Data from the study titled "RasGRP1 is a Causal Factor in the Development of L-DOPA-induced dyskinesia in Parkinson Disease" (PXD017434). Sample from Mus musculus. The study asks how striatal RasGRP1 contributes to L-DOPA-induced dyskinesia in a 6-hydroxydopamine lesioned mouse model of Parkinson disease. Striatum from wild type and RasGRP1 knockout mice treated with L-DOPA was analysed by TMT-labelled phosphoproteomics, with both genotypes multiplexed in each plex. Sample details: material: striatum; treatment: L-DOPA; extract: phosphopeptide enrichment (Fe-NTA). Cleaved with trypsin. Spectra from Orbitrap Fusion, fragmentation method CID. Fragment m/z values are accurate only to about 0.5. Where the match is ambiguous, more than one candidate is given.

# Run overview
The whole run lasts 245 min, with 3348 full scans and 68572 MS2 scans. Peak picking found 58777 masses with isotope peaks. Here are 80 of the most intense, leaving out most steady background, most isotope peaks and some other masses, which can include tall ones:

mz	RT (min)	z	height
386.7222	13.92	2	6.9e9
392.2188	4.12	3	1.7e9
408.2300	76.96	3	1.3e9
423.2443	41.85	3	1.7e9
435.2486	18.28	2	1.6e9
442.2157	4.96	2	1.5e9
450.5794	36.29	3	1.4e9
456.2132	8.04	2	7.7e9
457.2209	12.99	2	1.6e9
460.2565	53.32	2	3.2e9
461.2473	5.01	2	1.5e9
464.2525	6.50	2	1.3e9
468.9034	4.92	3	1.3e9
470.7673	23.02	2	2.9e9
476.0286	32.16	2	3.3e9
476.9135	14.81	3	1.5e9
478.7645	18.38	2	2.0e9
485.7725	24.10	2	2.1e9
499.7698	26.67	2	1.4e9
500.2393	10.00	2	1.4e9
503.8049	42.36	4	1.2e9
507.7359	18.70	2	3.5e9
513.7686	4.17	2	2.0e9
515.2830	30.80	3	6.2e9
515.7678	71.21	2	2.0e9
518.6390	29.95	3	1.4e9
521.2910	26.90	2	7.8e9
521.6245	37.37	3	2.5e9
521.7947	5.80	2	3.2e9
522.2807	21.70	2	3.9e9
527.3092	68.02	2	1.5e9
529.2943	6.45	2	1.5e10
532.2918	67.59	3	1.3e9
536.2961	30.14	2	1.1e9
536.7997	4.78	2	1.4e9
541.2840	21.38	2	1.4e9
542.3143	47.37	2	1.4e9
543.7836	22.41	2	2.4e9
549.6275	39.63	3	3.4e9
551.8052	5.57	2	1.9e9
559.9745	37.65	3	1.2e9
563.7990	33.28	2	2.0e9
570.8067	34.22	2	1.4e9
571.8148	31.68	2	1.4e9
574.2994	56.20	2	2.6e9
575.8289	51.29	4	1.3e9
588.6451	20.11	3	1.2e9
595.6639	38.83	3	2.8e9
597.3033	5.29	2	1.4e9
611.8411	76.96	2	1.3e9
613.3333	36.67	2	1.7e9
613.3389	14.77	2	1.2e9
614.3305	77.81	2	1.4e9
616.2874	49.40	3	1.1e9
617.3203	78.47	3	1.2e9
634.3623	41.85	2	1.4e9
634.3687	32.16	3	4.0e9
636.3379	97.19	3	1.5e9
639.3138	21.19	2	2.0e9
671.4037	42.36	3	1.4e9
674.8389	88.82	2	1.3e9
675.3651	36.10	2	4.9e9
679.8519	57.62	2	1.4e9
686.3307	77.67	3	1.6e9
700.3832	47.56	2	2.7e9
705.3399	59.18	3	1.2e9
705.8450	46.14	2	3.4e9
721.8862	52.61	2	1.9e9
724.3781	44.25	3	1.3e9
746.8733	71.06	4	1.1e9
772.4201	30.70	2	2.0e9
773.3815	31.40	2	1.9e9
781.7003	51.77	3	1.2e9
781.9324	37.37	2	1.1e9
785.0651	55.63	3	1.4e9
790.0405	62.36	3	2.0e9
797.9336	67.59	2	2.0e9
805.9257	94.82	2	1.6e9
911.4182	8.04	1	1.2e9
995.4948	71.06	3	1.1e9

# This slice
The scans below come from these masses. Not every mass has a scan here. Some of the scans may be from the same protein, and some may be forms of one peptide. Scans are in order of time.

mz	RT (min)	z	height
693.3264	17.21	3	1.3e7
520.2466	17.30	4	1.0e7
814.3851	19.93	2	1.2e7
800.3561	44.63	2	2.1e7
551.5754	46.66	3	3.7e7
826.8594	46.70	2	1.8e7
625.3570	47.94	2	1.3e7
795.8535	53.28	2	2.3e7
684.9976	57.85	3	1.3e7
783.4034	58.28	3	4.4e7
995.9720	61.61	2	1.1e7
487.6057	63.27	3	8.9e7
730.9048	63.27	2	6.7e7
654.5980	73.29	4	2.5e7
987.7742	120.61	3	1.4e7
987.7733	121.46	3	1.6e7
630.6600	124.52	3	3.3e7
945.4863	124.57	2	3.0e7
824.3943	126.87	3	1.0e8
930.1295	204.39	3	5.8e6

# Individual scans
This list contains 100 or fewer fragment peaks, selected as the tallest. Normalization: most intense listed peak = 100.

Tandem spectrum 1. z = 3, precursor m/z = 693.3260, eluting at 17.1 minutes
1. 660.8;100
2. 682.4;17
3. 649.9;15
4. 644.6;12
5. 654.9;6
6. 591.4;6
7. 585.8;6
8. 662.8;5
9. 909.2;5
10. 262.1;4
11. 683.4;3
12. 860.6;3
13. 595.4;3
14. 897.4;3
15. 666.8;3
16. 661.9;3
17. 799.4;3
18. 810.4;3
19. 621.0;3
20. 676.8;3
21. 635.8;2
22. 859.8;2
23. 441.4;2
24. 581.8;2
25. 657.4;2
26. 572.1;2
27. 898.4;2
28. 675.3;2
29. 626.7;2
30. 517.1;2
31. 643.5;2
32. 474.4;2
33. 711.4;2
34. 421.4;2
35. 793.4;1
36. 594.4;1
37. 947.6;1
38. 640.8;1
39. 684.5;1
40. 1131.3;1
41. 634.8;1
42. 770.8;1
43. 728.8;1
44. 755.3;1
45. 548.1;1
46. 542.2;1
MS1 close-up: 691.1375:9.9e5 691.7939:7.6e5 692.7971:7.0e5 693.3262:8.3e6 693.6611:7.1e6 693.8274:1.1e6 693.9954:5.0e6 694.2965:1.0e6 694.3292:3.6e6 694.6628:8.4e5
Identified fragments: 660.8: p-H3PO4^3+, 682.4: y6, 649.9: b11-H3PO4^2+, 591.4: y10^2+, 585.8: b10-H3PO4^2+, 909.2: b15^2+, 262.1: y2, 683.4: y6 M+1, 897.4: b7, 799.4: b7-H3PO4, 810.4: y7, 859.8: b15-H3PO4^2+, 441.4: b3-H3PO4, 657.4: b5-H3PO4, 898.4: b7 M+1
Call: [TMT6plex]-AAS[Phospho]SEAAPHHQPPPESR
Assignment confidence: 85%
Competing matches: [TMT6plex]-AASS[Phospho]EAAPHHQPPPESR - 15%
Localization is not certain.
Protein: Striated muscle-specific serine/threonine-protein kinase (Speg, Q62407)

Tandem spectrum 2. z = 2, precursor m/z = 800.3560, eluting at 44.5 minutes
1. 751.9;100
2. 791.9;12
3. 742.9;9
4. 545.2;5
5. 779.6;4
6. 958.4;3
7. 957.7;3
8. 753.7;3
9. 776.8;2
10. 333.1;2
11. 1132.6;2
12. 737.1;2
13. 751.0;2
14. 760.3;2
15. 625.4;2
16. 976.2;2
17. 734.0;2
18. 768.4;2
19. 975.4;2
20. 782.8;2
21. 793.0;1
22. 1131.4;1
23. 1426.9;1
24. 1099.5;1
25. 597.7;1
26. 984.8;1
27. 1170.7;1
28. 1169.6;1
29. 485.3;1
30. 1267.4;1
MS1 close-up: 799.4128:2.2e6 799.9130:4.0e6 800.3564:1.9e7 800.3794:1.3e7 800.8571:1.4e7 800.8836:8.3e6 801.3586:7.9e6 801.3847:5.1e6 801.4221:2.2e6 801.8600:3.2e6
Identified fragments: 545.2: y5, 957.7: b8-H3PO4, 333.1: y3, 1169.6: b10-H3PO4
Call: [TMT6plex]-NSAPASMS[Phospho]PDGTR
Assignment confidence: 55%
Competing matches: [TMT6plex]-NSAPAS[Phospho]MSPDGTR - 15%; [TMT6plex]-NS[Phospho]APASMSPDGTR - 10%; [TMT6plex]-NSAPASMSPDGT[Phospho]R - 5%
Localization is not certain.
Protein: Dedicator of cytokinesis protein 4 (Dock4, P59764)

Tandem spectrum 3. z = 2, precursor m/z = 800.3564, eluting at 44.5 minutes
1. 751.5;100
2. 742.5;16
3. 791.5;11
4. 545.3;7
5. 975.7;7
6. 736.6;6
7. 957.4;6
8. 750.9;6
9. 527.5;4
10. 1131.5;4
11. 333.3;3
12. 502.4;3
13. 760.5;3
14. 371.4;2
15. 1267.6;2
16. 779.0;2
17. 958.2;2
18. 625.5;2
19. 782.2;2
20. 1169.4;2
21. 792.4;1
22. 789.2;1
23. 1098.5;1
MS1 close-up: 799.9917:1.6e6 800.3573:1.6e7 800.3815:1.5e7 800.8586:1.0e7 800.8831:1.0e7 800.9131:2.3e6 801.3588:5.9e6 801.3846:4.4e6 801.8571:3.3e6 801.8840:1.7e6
Identified fragments: 751.5: p-H3PO4^2+, 791.5: p-H2O^2+, 545.3: y5, 957.4: b8-H3PO4, 527.5: y5-H2O, 333.3: y3, 502.4: b3, 1267.6: b10, 1098.5: y10
Call: [TMT6plex]-NSAPASMS[Phospho]PDGTR
Assignment confidence: 70%
Competing matches: [TMT6plex]-NSAPAS[Phospho]MSPDGTR - 15%
Localization is not certain.
Protein: Dedicator of cytokinesis protein 4 (Dock4, P59764)

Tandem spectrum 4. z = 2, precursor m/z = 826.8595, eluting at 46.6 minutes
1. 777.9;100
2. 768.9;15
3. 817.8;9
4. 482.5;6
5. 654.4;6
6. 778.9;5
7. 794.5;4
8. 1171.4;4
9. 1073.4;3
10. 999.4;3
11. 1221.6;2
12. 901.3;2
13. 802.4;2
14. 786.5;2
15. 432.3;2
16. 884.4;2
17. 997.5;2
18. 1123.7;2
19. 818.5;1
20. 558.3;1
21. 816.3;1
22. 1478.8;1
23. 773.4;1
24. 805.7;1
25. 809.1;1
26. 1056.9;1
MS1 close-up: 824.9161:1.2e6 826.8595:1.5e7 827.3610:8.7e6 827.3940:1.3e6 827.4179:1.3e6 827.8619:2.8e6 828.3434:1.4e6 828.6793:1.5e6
Identified fragments: 777.9: p-H3PO4^2+, 817.8: p-H2O^2+, 482.5: y4, 654.4: y6, 1171.4: b9, 1073.4: b9-H3PO4, 999.4: b7, 1221.6: y11, 901.3: b7-H3PO4, 786.5: b6-H3PO4, 432.3: b2, 997.5: y9, 558.3: b4-H3PO4
Call: [TMT6plex]-SDGS[Phospho]LDDGDGIHR
Assignment confidence: 98%
Protein: Serine incorporator 1 (Serinc1, Q9QZI8)

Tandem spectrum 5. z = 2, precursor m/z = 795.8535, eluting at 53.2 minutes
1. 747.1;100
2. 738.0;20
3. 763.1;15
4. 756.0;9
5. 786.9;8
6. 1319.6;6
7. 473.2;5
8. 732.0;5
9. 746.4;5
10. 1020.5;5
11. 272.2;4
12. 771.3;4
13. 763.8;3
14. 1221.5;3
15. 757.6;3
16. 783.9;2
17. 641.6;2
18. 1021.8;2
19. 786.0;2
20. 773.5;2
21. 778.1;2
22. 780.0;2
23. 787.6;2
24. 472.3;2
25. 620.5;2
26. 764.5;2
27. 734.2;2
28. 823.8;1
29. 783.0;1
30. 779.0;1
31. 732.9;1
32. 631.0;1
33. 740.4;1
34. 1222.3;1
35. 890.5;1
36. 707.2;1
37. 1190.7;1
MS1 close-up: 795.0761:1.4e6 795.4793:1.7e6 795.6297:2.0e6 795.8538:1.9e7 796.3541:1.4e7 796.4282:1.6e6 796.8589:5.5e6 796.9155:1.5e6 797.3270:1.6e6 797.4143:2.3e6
Identified fragments: 747.1: p-H3PO4^2+, 786.9: p-H2O^2+, 1319.6: b10, 473.2: b3-H3PO4, 1020.5: y9, 272.2: y2, 1221.5: b10-H3PO4, 472.3: y4, 620.5: b4-H3PO4, 1222.3: b10-H3PO4 M+1
Call: [TMT6plex]-SSS[Phospho]FSQGEAEPR
Assignment confidence: 50%
Competing matches: [TMT6plex]-S[Phospho]SSFSQGEAEPR - 25%; [TMT6plex]-SS[Phospho]SFSQGEAEPR - 20%
Localization is not certain.
Protein: Striated muscle-specific serine/threonine-protein kinase (Speg, Q62407)

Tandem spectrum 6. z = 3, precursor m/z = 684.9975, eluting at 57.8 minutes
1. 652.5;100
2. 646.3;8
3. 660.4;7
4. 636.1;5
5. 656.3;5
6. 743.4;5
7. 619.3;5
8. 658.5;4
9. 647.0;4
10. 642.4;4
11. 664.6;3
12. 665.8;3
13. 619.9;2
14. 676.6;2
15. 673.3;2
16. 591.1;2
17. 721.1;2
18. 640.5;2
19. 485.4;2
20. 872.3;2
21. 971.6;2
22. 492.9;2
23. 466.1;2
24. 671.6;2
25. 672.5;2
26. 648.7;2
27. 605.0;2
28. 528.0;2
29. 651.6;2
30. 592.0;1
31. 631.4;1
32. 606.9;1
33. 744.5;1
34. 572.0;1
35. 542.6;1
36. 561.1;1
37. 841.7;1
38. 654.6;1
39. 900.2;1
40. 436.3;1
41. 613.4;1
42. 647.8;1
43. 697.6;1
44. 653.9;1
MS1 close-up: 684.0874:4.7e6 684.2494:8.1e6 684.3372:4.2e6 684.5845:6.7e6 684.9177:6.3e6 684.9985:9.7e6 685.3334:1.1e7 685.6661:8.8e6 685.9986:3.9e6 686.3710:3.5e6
Identified fragments: 652.5: p-H3PO4^3+, 646.3: y6, 743.4: y7, 647.0: b9-H2O^2+, 744.5: y7 M+1
Call: [TMT6plex]-ESS[Phospho]REALVEPASESPR
Assignment confidence: 15%
Competing matches: [TMT6plex]-ES[Phospho]SREALVEPASESPR - 15%
Localization is not certain.
Protein: Na(+)/H(+) exchange regulatory cofactor NHE-RF1 (Nherf1, P70441), if the peptide is right

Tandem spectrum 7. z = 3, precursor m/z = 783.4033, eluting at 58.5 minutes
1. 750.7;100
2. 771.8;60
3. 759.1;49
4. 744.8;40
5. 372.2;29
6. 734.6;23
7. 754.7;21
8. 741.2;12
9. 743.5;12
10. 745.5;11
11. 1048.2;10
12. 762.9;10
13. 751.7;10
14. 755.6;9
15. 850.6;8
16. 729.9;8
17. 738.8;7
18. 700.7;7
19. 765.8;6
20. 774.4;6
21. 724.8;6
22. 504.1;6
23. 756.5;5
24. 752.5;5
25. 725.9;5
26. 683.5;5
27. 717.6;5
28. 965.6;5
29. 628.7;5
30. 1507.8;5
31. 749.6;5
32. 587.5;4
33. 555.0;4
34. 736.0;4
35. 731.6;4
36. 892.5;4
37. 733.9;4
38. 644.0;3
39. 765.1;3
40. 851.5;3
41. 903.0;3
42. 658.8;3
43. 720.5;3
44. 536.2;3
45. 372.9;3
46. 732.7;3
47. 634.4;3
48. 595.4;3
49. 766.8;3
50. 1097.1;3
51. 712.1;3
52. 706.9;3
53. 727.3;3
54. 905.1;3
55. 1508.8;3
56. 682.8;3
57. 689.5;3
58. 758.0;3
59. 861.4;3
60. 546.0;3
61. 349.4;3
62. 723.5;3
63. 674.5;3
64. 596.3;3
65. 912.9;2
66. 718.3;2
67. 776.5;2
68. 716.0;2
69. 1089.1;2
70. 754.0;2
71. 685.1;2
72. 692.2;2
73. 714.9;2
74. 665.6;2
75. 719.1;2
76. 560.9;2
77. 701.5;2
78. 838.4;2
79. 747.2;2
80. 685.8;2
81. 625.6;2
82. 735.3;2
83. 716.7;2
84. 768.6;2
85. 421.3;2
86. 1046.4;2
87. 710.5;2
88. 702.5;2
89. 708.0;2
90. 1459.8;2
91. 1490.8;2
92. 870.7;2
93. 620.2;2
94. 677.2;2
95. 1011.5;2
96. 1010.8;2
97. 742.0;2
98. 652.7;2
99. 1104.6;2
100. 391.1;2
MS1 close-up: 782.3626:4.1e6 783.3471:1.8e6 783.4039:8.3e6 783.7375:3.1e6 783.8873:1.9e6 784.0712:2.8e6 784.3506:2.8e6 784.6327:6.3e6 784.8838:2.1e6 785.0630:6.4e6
Identified fragments: 750.7: p-H3PO4^3+, 744.8: b11-H3PO4^2+, 372.2: b3-H3PO4^2+, 754.7: y13^2+, 741.2: b10-H2O^2+, 743.5: b3-H3PO4, 745.5: y13-H2O^2+ or y5-H2O, 965.6: y7, 1507.8: y13, 587.5: b1, 1508.8: y13 M+1, 674.5: b2
Call: [TMT6plex]-K[TMT6plex]SS[Phospho]PSTGSLDSGNESK[TMT6plex]
Assignment confidence: 85%
Protein: Arf-GAP with coiled-coil, ANK repeat and PH domain-containing protein 2 (Acap2, Q6ZQK5)

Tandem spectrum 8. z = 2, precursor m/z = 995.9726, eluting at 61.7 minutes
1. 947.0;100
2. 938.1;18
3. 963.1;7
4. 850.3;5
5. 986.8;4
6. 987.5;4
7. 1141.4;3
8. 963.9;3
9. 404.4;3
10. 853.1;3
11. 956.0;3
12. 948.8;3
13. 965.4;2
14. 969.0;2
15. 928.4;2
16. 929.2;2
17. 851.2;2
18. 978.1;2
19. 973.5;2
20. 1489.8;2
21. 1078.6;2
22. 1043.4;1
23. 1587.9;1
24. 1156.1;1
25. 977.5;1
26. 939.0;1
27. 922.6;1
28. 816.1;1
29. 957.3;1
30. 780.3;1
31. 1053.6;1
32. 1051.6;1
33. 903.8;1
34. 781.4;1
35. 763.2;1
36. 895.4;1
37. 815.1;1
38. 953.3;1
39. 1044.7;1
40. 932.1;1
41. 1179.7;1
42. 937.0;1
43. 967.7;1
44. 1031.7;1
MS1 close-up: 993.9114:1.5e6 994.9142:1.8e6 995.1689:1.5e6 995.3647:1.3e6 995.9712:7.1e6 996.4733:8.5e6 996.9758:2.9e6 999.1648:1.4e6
Identified fragments: 947.0: p-H3PO4^2+, 850.3: y6, 986.8: p-H2O^2+, 1141.4: b9, 404.4: b2, 965.4: y7, 928.4: b8-H3PO4, 851.2: y6 M+1, 1489.8: y13-H3PO4
Call: [TMT6plex]-SSPS[Phospho]TGSLDSGNESK[TMT6plex]
Assignment confidence: 40%
Competing matches: [TMT6plex]-SSPST[Phospho]GSLDSGNESK[TMT6plex] - 25%; [TMT6plex]-SSPSTGS[Phospho]LDSGNESK[TMT6plex] - 15%; [TMT6plex]-SS[Phospho]PSTGSLDSGNESK[TMT6plex] - 10%
Localization is not certain.
Protein: Arf-GAP with coiled-coil, ANK repeat and PH domain-containing protein 2 (Acap2, Q6ZQK5)

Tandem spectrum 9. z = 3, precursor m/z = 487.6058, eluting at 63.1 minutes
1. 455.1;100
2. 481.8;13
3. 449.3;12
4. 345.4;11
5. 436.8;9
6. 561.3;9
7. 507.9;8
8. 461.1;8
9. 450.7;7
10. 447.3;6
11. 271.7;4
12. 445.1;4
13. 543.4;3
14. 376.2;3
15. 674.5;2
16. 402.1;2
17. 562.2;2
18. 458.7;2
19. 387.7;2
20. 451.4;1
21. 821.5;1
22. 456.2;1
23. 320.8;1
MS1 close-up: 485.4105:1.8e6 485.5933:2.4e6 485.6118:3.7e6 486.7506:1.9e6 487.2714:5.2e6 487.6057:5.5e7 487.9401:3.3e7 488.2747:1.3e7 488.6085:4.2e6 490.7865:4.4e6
Identified fragments: 455.1: p-H3PO4^3+, 481.8: p-H2O^3+, 345.4: b4-H3PO4^2+, 561.3: y3, 507.9: b6^2+, 450.7: b5^2+, 447.3: y2, 271.7: b3-H3PO4^2+, 376.2: y1, 674.5: y4, 562.2: y3 M+1, 458.7: b6-H3PO4^2+, 821.5: y5
Call: [TMT6plex]-RSS[Phospho]FLNAK[TMT6plex]
Assignment confidence: 60%
Competing matches: [TMT6plex]-RS[Phospho]SFLNAK[TMT6plex] - 40%
Localization is not certain.
Protein: Rap guanine nucleotide exchange factor 2 (Rapgef2, Q8CHG7)

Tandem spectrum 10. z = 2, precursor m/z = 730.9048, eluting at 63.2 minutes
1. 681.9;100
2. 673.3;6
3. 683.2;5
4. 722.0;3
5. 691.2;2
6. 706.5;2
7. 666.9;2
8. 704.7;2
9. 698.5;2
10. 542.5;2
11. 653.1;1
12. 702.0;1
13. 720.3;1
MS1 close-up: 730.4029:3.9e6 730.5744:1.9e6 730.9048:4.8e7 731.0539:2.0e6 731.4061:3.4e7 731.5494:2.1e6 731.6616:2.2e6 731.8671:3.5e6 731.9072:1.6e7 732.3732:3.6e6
Identified fragments: 681.9: p-H3PO4^2+, 722.0: p-H2O^2+
Call: [TMT6plex]-RSS[Phospho]FLNAK[TMT6plex]
Assignment confidence: 30%
Competing matches: [TMT6plex]-RS[Phospho]SFLNAK[TMT6plex] - 30%
Localization is not certain.
Protein: Rap guanine nucleotide exchange factor 2 (Rapgef2, Q8CHG7), if the peptide is right

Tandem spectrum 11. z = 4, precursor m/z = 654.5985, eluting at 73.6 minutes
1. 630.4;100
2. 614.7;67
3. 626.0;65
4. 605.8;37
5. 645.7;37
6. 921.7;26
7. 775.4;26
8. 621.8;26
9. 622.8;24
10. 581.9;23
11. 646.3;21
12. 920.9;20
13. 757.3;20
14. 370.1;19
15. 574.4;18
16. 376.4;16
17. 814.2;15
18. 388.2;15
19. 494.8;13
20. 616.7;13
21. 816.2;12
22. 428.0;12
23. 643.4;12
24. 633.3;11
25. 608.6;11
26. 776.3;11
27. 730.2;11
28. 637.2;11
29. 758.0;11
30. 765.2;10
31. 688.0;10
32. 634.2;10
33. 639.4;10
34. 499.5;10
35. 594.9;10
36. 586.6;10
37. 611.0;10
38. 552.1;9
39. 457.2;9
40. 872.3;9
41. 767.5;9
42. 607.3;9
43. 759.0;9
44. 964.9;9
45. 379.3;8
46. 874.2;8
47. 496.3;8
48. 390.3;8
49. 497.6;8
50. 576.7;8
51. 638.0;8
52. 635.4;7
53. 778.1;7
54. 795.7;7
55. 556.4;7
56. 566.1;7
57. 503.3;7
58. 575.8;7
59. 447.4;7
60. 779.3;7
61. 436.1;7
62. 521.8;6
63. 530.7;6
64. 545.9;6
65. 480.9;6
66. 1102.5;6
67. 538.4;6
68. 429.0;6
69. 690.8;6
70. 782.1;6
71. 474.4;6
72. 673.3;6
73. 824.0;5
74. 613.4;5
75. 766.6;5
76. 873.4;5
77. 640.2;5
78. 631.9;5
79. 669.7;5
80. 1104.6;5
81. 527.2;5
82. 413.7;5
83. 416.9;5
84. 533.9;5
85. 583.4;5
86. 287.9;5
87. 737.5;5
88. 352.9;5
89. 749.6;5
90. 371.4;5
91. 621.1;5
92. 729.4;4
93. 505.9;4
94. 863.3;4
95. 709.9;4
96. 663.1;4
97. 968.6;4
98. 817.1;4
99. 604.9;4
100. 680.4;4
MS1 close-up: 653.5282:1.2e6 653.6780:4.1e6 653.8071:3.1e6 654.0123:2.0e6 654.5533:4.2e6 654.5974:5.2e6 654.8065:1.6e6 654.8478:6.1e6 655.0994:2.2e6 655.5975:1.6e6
Identified fragments: 630.4: p-H3PO4^4+, 614.7: y14^3+, 775.4: b6, 646.3: y5-NH3, 920.9: y14^2+ or b14^2+, 757.3: b6-H2O or b11^2+, 370.1: b2-H2O, 574.4: b4, 388.2: b2, 816.2: y12^2+, 457.2: b3-H2O, 964.9: y15^2+, 496.3: y4, 1102.5: y9
Call: [TMT6plex]-ASSVNSPLGNK[TMT6plex]PQTLS[Phospho]PSHR
Assignment confidence: 80%
Competing matches: [TMT6plex]-ASSVNSPLGNK[TMT6plex]PQTLSPS[Phospho]HR - 15%
Localization is not certain.
Protein: Zinc finger C2HC domain-containing protein 1A (Zc2hc1a, Q8BJH1)

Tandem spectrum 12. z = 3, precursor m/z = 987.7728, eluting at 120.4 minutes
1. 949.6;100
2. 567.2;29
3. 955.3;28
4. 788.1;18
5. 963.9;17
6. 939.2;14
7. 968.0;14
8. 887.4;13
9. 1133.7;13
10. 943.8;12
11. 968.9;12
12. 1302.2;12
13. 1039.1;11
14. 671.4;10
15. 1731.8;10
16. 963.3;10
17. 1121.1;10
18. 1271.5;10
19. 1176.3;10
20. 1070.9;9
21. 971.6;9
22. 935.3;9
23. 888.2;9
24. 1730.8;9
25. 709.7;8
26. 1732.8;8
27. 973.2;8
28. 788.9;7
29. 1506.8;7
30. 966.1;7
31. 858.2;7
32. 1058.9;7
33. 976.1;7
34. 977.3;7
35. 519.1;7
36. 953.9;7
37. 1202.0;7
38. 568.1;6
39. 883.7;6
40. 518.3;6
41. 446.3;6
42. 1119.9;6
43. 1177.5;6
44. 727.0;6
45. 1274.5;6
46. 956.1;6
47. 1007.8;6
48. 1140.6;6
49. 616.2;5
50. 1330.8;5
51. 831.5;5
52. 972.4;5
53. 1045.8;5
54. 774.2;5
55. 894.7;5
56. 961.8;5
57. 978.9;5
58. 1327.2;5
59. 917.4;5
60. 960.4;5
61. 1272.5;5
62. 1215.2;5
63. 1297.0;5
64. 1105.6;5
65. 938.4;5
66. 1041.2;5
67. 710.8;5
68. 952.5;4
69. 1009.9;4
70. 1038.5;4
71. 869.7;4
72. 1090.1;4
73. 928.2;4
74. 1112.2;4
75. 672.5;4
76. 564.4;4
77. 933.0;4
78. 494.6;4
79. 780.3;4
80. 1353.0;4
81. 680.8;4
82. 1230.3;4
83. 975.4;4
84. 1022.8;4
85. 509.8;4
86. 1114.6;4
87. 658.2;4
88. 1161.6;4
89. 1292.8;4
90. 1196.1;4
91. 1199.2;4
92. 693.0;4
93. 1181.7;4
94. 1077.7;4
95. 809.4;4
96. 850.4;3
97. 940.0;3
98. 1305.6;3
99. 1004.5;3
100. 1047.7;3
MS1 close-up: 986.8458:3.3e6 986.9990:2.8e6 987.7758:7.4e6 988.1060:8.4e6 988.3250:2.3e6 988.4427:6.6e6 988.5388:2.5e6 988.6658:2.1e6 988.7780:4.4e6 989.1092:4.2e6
Identified fragments: 567.2: y10^2+, 955.3: p-H3PO4^3+, 788.1: b13^2+, 963.9: b16^2+, 939.2: y8, 887.4: b6, 1133.7: y10, 1302.2: b22^2+, 671.4: y6, 1731.8: b15-H3PO4 M+1, 1730.8: b15-H3PO4, 446.3: y4, 938.4: y9-H3PO4, 672.5: y6 M+1, 809.4: y15-H3PO4^2+, 940.0: y8 M+1
Call: [TMT6plex]-QAEDTISNASSQLSS[Phospho]PPTS[Phospho]PQSSPR
Assignment confidence: 70%
Competing matches: [TMT6plex]-QAEDTISNASSQLSS[Phospho]PPT[Phospho]SPQSSPR - 5%
Localization is not certain.
Protein: Rap guanine nucleotide exchange factor 2 (Rapgef2, Q8CHG7), if the peptide is right

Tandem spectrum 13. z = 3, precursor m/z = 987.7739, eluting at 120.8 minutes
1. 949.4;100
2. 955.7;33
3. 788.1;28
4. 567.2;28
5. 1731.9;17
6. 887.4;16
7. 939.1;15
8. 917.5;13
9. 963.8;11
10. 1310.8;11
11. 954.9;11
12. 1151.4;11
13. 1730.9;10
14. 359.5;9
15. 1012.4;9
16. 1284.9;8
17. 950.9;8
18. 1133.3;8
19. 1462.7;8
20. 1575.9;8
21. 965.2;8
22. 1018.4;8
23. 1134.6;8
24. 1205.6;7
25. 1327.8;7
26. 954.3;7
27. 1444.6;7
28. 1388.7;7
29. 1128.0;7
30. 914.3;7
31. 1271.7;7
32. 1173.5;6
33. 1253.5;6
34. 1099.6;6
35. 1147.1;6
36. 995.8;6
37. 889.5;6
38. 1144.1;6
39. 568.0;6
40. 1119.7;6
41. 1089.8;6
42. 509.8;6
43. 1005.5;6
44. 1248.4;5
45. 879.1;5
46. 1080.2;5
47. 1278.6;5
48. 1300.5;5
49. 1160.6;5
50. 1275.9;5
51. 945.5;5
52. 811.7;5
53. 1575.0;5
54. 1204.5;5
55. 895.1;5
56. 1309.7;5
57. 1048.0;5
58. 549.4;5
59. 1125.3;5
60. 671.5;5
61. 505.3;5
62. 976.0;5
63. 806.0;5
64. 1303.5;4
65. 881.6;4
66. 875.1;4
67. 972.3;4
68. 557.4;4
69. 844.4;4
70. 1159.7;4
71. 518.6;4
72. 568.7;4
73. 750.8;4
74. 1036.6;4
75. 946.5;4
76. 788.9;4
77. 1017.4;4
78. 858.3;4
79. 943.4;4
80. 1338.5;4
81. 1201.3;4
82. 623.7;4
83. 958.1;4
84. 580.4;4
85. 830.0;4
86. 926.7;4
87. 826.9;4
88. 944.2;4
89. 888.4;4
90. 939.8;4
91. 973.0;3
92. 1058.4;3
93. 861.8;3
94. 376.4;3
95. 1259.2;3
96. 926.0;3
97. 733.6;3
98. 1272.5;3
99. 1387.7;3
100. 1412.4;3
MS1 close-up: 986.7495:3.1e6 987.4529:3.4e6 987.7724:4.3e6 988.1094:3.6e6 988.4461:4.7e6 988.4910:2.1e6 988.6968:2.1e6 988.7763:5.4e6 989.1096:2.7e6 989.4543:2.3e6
Identified fragments: 788.1: b13^2+, 567.2: y10^2+, 887.4: b6, 939.1: y8, 963.8: b16^2+, 1730.9: b15-H3PO4, 1012.4: b17^2+, 1133.3: y10, 1018.4: y9-H2O, 1300.5: y11, 945.5: y18-H3PO4^2+, 750.8: y13^2+, 858.3: y15^2+
Call: [TMT6plex]-QAEDTISNASSQLSS[Phospho]PPTS[Phospho]PQSSPR
Assignment confidence: 65%
Competing matches: [TMT6plex]-QAEDTISNASSQLSS[Phospho]PPTSPQSS[Phospho]PR - 10%; [TMT6plex]-QAEDTISNASSQLSS[Phospho]PPT[Phospho]SPQSSPR - 5%; [TMT6plex]-QAEDTISNASSQLS[Phospho]SPPTS[Phospho]PQSSPR - 5%
Localization is not certain.
Protein: Rap guanine nucleotide exchange factor 2 (Rapgef2, Q8CHG7)

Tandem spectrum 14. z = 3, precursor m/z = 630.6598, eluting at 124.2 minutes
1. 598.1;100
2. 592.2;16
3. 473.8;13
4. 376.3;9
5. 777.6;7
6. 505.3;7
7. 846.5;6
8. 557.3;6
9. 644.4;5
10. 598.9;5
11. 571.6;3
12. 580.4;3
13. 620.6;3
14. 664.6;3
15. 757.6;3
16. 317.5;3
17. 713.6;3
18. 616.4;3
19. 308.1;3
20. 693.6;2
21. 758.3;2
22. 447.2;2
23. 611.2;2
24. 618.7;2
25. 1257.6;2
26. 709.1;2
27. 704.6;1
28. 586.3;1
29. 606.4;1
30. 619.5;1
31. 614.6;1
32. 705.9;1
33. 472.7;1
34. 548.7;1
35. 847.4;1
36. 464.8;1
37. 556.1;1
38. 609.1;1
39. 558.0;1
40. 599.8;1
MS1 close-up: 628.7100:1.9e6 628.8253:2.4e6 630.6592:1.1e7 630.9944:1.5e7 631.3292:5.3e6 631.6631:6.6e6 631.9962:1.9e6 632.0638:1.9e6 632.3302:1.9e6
Identified fragments: 598.1: p-H3PO4^3+, 473.8: y6^2+, 376.3: y1, 777.6: b5, 505.3: y2, 846.5: b6-H3PO4, 557.3: y7^2+, 644.4: b10-H3PO4^2+, 580.4: b9-H3PO4^2+, 664.6: b4, 317.5: y3^2+, 616.4: y3-NH3, 693.6: b10^2+, 758.3: b11^2+, 847.4: b6-H3PO4 M+1
Call: [TMT6plex]-YSALLS[Phospho]PSEQEK[TMT6plex]
Assignment confidence: 98%
Protein: Arf-GAP with coiled-coil, ANK repeat and PH domain-containing protein 2 (Acap2, Q6ZQK5)

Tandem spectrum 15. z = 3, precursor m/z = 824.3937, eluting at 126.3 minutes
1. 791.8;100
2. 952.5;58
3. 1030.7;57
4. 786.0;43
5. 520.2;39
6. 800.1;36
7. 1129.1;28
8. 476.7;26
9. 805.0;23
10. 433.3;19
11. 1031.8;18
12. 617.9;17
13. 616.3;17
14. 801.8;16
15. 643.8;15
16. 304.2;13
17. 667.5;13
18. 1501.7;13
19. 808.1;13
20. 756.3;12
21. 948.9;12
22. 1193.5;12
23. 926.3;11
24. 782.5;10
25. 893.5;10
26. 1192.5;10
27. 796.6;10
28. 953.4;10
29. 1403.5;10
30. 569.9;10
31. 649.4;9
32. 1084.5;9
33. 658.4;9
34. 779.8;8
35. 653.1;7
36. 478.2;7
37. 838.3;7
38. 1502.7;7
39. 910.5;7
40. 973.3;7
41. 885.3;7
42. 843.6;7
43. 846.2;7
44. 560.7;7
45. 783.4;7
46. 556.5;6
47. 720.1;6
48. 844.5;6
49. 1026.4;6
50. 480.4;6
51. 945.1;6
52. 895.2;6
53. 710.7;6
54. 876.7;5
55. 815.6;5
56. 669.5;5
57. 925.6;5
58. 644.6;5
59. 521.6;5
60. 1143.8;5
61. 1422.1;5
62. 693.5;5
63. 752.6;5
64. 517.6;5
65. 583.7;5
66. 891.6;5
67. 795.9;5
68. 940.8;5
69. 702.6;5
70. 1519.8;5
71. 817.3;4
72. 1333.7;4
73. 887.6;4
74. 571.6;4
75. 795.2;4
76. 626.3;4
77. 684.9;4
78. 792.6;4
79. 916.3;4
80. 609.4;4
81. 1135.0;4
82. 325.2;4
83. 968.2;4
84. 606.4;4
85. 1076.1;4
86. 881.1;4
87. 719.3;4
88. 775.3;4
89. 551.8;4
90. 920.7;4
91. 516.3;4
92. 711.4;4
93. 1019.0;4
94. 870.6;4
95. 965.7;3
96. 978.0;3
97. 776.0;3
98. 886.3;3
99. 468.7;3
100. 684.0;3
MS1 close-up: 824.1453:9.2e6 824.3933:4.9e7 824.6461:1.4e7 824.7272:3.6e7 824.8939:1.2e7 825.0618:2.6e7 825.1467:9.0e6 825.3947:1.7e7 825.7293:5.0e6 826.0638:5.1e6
Identified fragments: 791.8: p-H3PO4^3+, 952.5: y8, 800.1: b13-H2O^2+, 476.7: y8^2+, 616.3: b4, 304.2: y2, 667.5: b10^2+, 1501.7: b12-H2O, 756.3: y6, 953.4: y8 M+1, 1403.5: b11-NH3, 569.9: y10^2+, 1084.5: b18^2+, 658.4: b10-H2O^2+, 1502.7: b12-H2O M+1, 1519.8: b12, 817.3: b6, 1333.7: b10
Call: [TMT6plex]-SSIVSNSS[Phospho]FDSVPVSLHDER
Assignment confidence: 50%
Competing matches: [TMT6plex]-SSIVS[Phospho]NSSFDSVPVSLHDER - 25%; [TMT6plex]-SSIVSNS[Phospho]SFDSVPVSLHDER - 15%; [TMT6plex]-SSIVSNSSFDS[Phospho]VPVSLHDER - 5%
Localization is not certain.
Protein: Rap guanine nucleotide exchange factor 2 (Rapgef2, Q8CHG7)

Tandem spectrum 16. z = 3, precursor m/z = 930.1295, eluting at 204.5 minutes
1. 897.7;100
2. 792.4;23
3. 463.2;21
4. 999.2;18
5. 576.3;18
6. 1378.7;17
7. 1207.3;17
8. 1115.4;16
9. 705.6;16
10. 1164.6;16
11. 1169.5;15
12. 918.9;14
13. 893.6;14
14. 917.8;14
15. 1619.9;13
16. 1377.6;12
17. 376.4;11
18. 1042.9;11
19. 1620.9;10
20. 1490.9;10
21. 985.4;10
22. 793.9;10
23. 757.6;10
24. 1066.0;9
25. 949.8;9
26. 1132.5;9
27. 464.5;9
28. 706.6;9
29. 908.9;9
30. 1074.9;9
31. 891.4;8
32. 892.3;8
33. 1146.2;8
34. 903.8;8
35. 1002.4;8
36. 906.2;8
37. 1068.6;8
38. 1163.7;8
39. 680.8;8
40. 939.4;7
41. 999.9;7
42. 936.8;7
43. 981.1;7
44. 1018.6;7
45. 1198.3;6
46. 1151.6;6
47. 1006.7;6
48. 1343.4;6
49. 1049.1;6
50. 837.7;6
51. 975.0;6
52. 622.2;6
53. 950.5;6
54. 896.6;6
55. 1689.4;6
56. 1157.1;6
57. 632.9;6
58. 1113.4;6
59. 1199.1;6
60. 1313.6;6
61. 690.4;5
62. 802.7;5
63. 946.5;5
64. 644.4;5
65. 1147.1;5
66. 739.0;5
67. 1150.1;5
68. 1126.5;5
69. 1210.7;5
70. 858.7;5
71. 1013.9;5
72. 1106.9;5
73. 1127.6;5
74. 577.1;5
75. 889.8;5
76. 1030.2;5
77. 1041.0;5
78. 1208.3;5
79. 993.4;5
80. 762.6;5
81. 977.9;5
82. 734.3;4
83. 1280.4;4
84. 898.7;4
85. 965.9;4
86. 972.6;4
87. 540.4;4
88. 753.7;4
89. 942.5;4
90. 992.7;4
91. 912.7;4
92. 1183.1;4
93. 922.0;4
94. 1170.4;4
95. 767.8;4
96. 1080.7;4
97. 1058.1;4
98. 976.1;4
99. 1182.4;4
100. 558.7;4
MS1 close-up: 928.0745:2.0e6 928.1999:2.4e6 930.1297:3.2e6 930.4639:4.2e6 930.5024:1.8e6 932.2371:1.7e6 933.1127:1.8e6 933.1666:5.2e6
Identified fragments: 897.7: p-H3PO4^3+, 792.4: y5, 463.2: y2, 999.2: b15^2+, 576.3: y3, 1207.3: b19^2+, 705.6: y4, 1169.5: y8, 893.6: b14-H3PO4^2+, 917.8: b6, 1619.9: b12, 1377.6: b10, 376.4: y1, 1042.9: b16^2+, 1620.9: b12 M+1, 1490.9: b11, 757.6: b5, 1163.7: b18^2+, 936.8: y14^2+, 644.4: b4, 577.1: y3 M+1, 942.5: b14^2+, 1170.4: y8 M+1, 1058.1: b17-H3PO4^2+
Call: [TMT6plex]-GPLFLC[Carbamidomethyl]EDSELES[Phospho]PLSELSK[TMT6plex]
Assignment confidence: 99%
Protein: Sorting nexin-19 (Snx19, Q6P4T1)

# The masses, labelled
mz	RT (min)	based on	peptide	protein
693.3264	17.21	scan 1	[TMT6plex]-AAS[Phospho]SEAAPHHQPPPESR (site uncertain)	Speg
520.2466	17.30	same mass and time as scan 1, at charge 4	[TMT6plex]-AAS[Phospho]SEAAPHHQPPPESR (site uncertain)	Speg
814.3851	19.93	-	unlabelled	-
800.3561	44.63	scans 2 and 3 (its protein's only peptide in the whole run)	[TMT6plex]-NSAPASMS[Phospho]PDGTR (site uncertain)	Dock4 (rests on one peptide)
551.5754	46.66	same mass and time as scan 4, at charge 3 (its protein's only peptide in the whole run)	[TMT6plex]-SDGS[Phospho]LDDGDGIHR	Serinc1 (rests on one peptide)
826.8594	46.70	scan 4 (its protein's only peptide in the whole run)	[TMT6plex]-SDGS[Phospho]LDDGDGIHR	Serinc1 (rests on one peptide)
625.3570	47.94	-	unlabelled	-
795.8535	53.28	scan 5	[TMT6plex]-SSS[Phospho]FSQGEAEPR (site uncertain)	Speg
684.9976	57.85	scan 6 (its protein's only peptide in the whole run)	[TMT6plex]-ESS[Phospho]REALVEPASESPR (only a guess)	Nherf1, if the peptide is right (rests on one peptide)
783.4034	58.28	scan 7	[TMT6plex]-K[TMT6plex]SS[Phospho]PSTGSLDSGNESK[TMT6plex]	Acap2
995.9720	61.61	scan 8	[TMT6plex]-SSPS[Phospho]TGSLDSGNESK[TMT6plex] (site uncertain)	Acap2
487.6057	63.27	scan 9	[TMT6plex]-RSS[Phospho]FLNAK[TMT6plex] (site uncertain)	Rapgef2
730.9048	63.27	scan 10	[TMT6plex]-RSS[Phospho]FLNAK[TMT6plex] (only a guess)	Rapgef2, if the peptide is right
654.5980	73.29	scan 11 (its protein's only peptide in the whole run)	[TMT6plex]-ASSVNSPLGNK[TMT6plex]PQTLS[Phospho]PSHR (site uncertain)	Zc2hc1a (rests on one peptide)
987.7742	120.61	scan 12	[TMT6plex]-QAEDTISNASSQLSS[Phospho]PPTS[Phospho]PQSSPR (uncertain)	Rapgef2, if the peptide is right
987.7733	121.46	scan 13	[TMT6plex]-QAEDTISNASSQLSS[Phospho]PPTS[Phospho]PQSSPR (site uncertain)	Rapgef2
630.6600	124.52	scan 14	[TMT6plex]-YSALLS[Phospho]PSEQEK[TMT6plex]	Acap2
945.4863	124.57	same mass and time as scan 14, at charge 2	[TMT6plex]-YSALLS[Phospho]PSEQEK[TMT6plex]	Acap2
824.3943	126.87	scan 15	[TMT6plex]-SSIVSNSS[Phospho]FDSVPVSLHDER (site uncertain)	Rapgef2
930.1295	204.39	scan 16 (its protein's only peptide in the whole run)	[TMT6plex]-GPLFLC[Carbamidomethyl]EDSELES[Phospho]PLSELSK[TMT6plex]	Snx19 (rests on one peptide)

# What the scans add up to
- Scans 1 and 5: 2 peptides of Striated muscle-specific serine/threonine-protein kinase (Speg, Q62407). These scans cover residues 2112-2128 and 2133-2144 of its 3262 residues.
- Scans 7, 8 and 14: 3 peptides of Arf-GAP with coiled-coil, ANK repeat and PH domain-containing protein 2 (Acap2, Q6ZQK5). These scans cover residues 377-392 and 516-527 of its 770 residues.
- Scans 9, 13 and 15: 3 peptides of Rap guanine nucleotide exchange factor 2 (Rapgef2, Q8CHG7). These scans cover residues 958-965, 1101-1125 and 1151-1170 of its 1496 residues. Scans 10 and 12 may belong here too.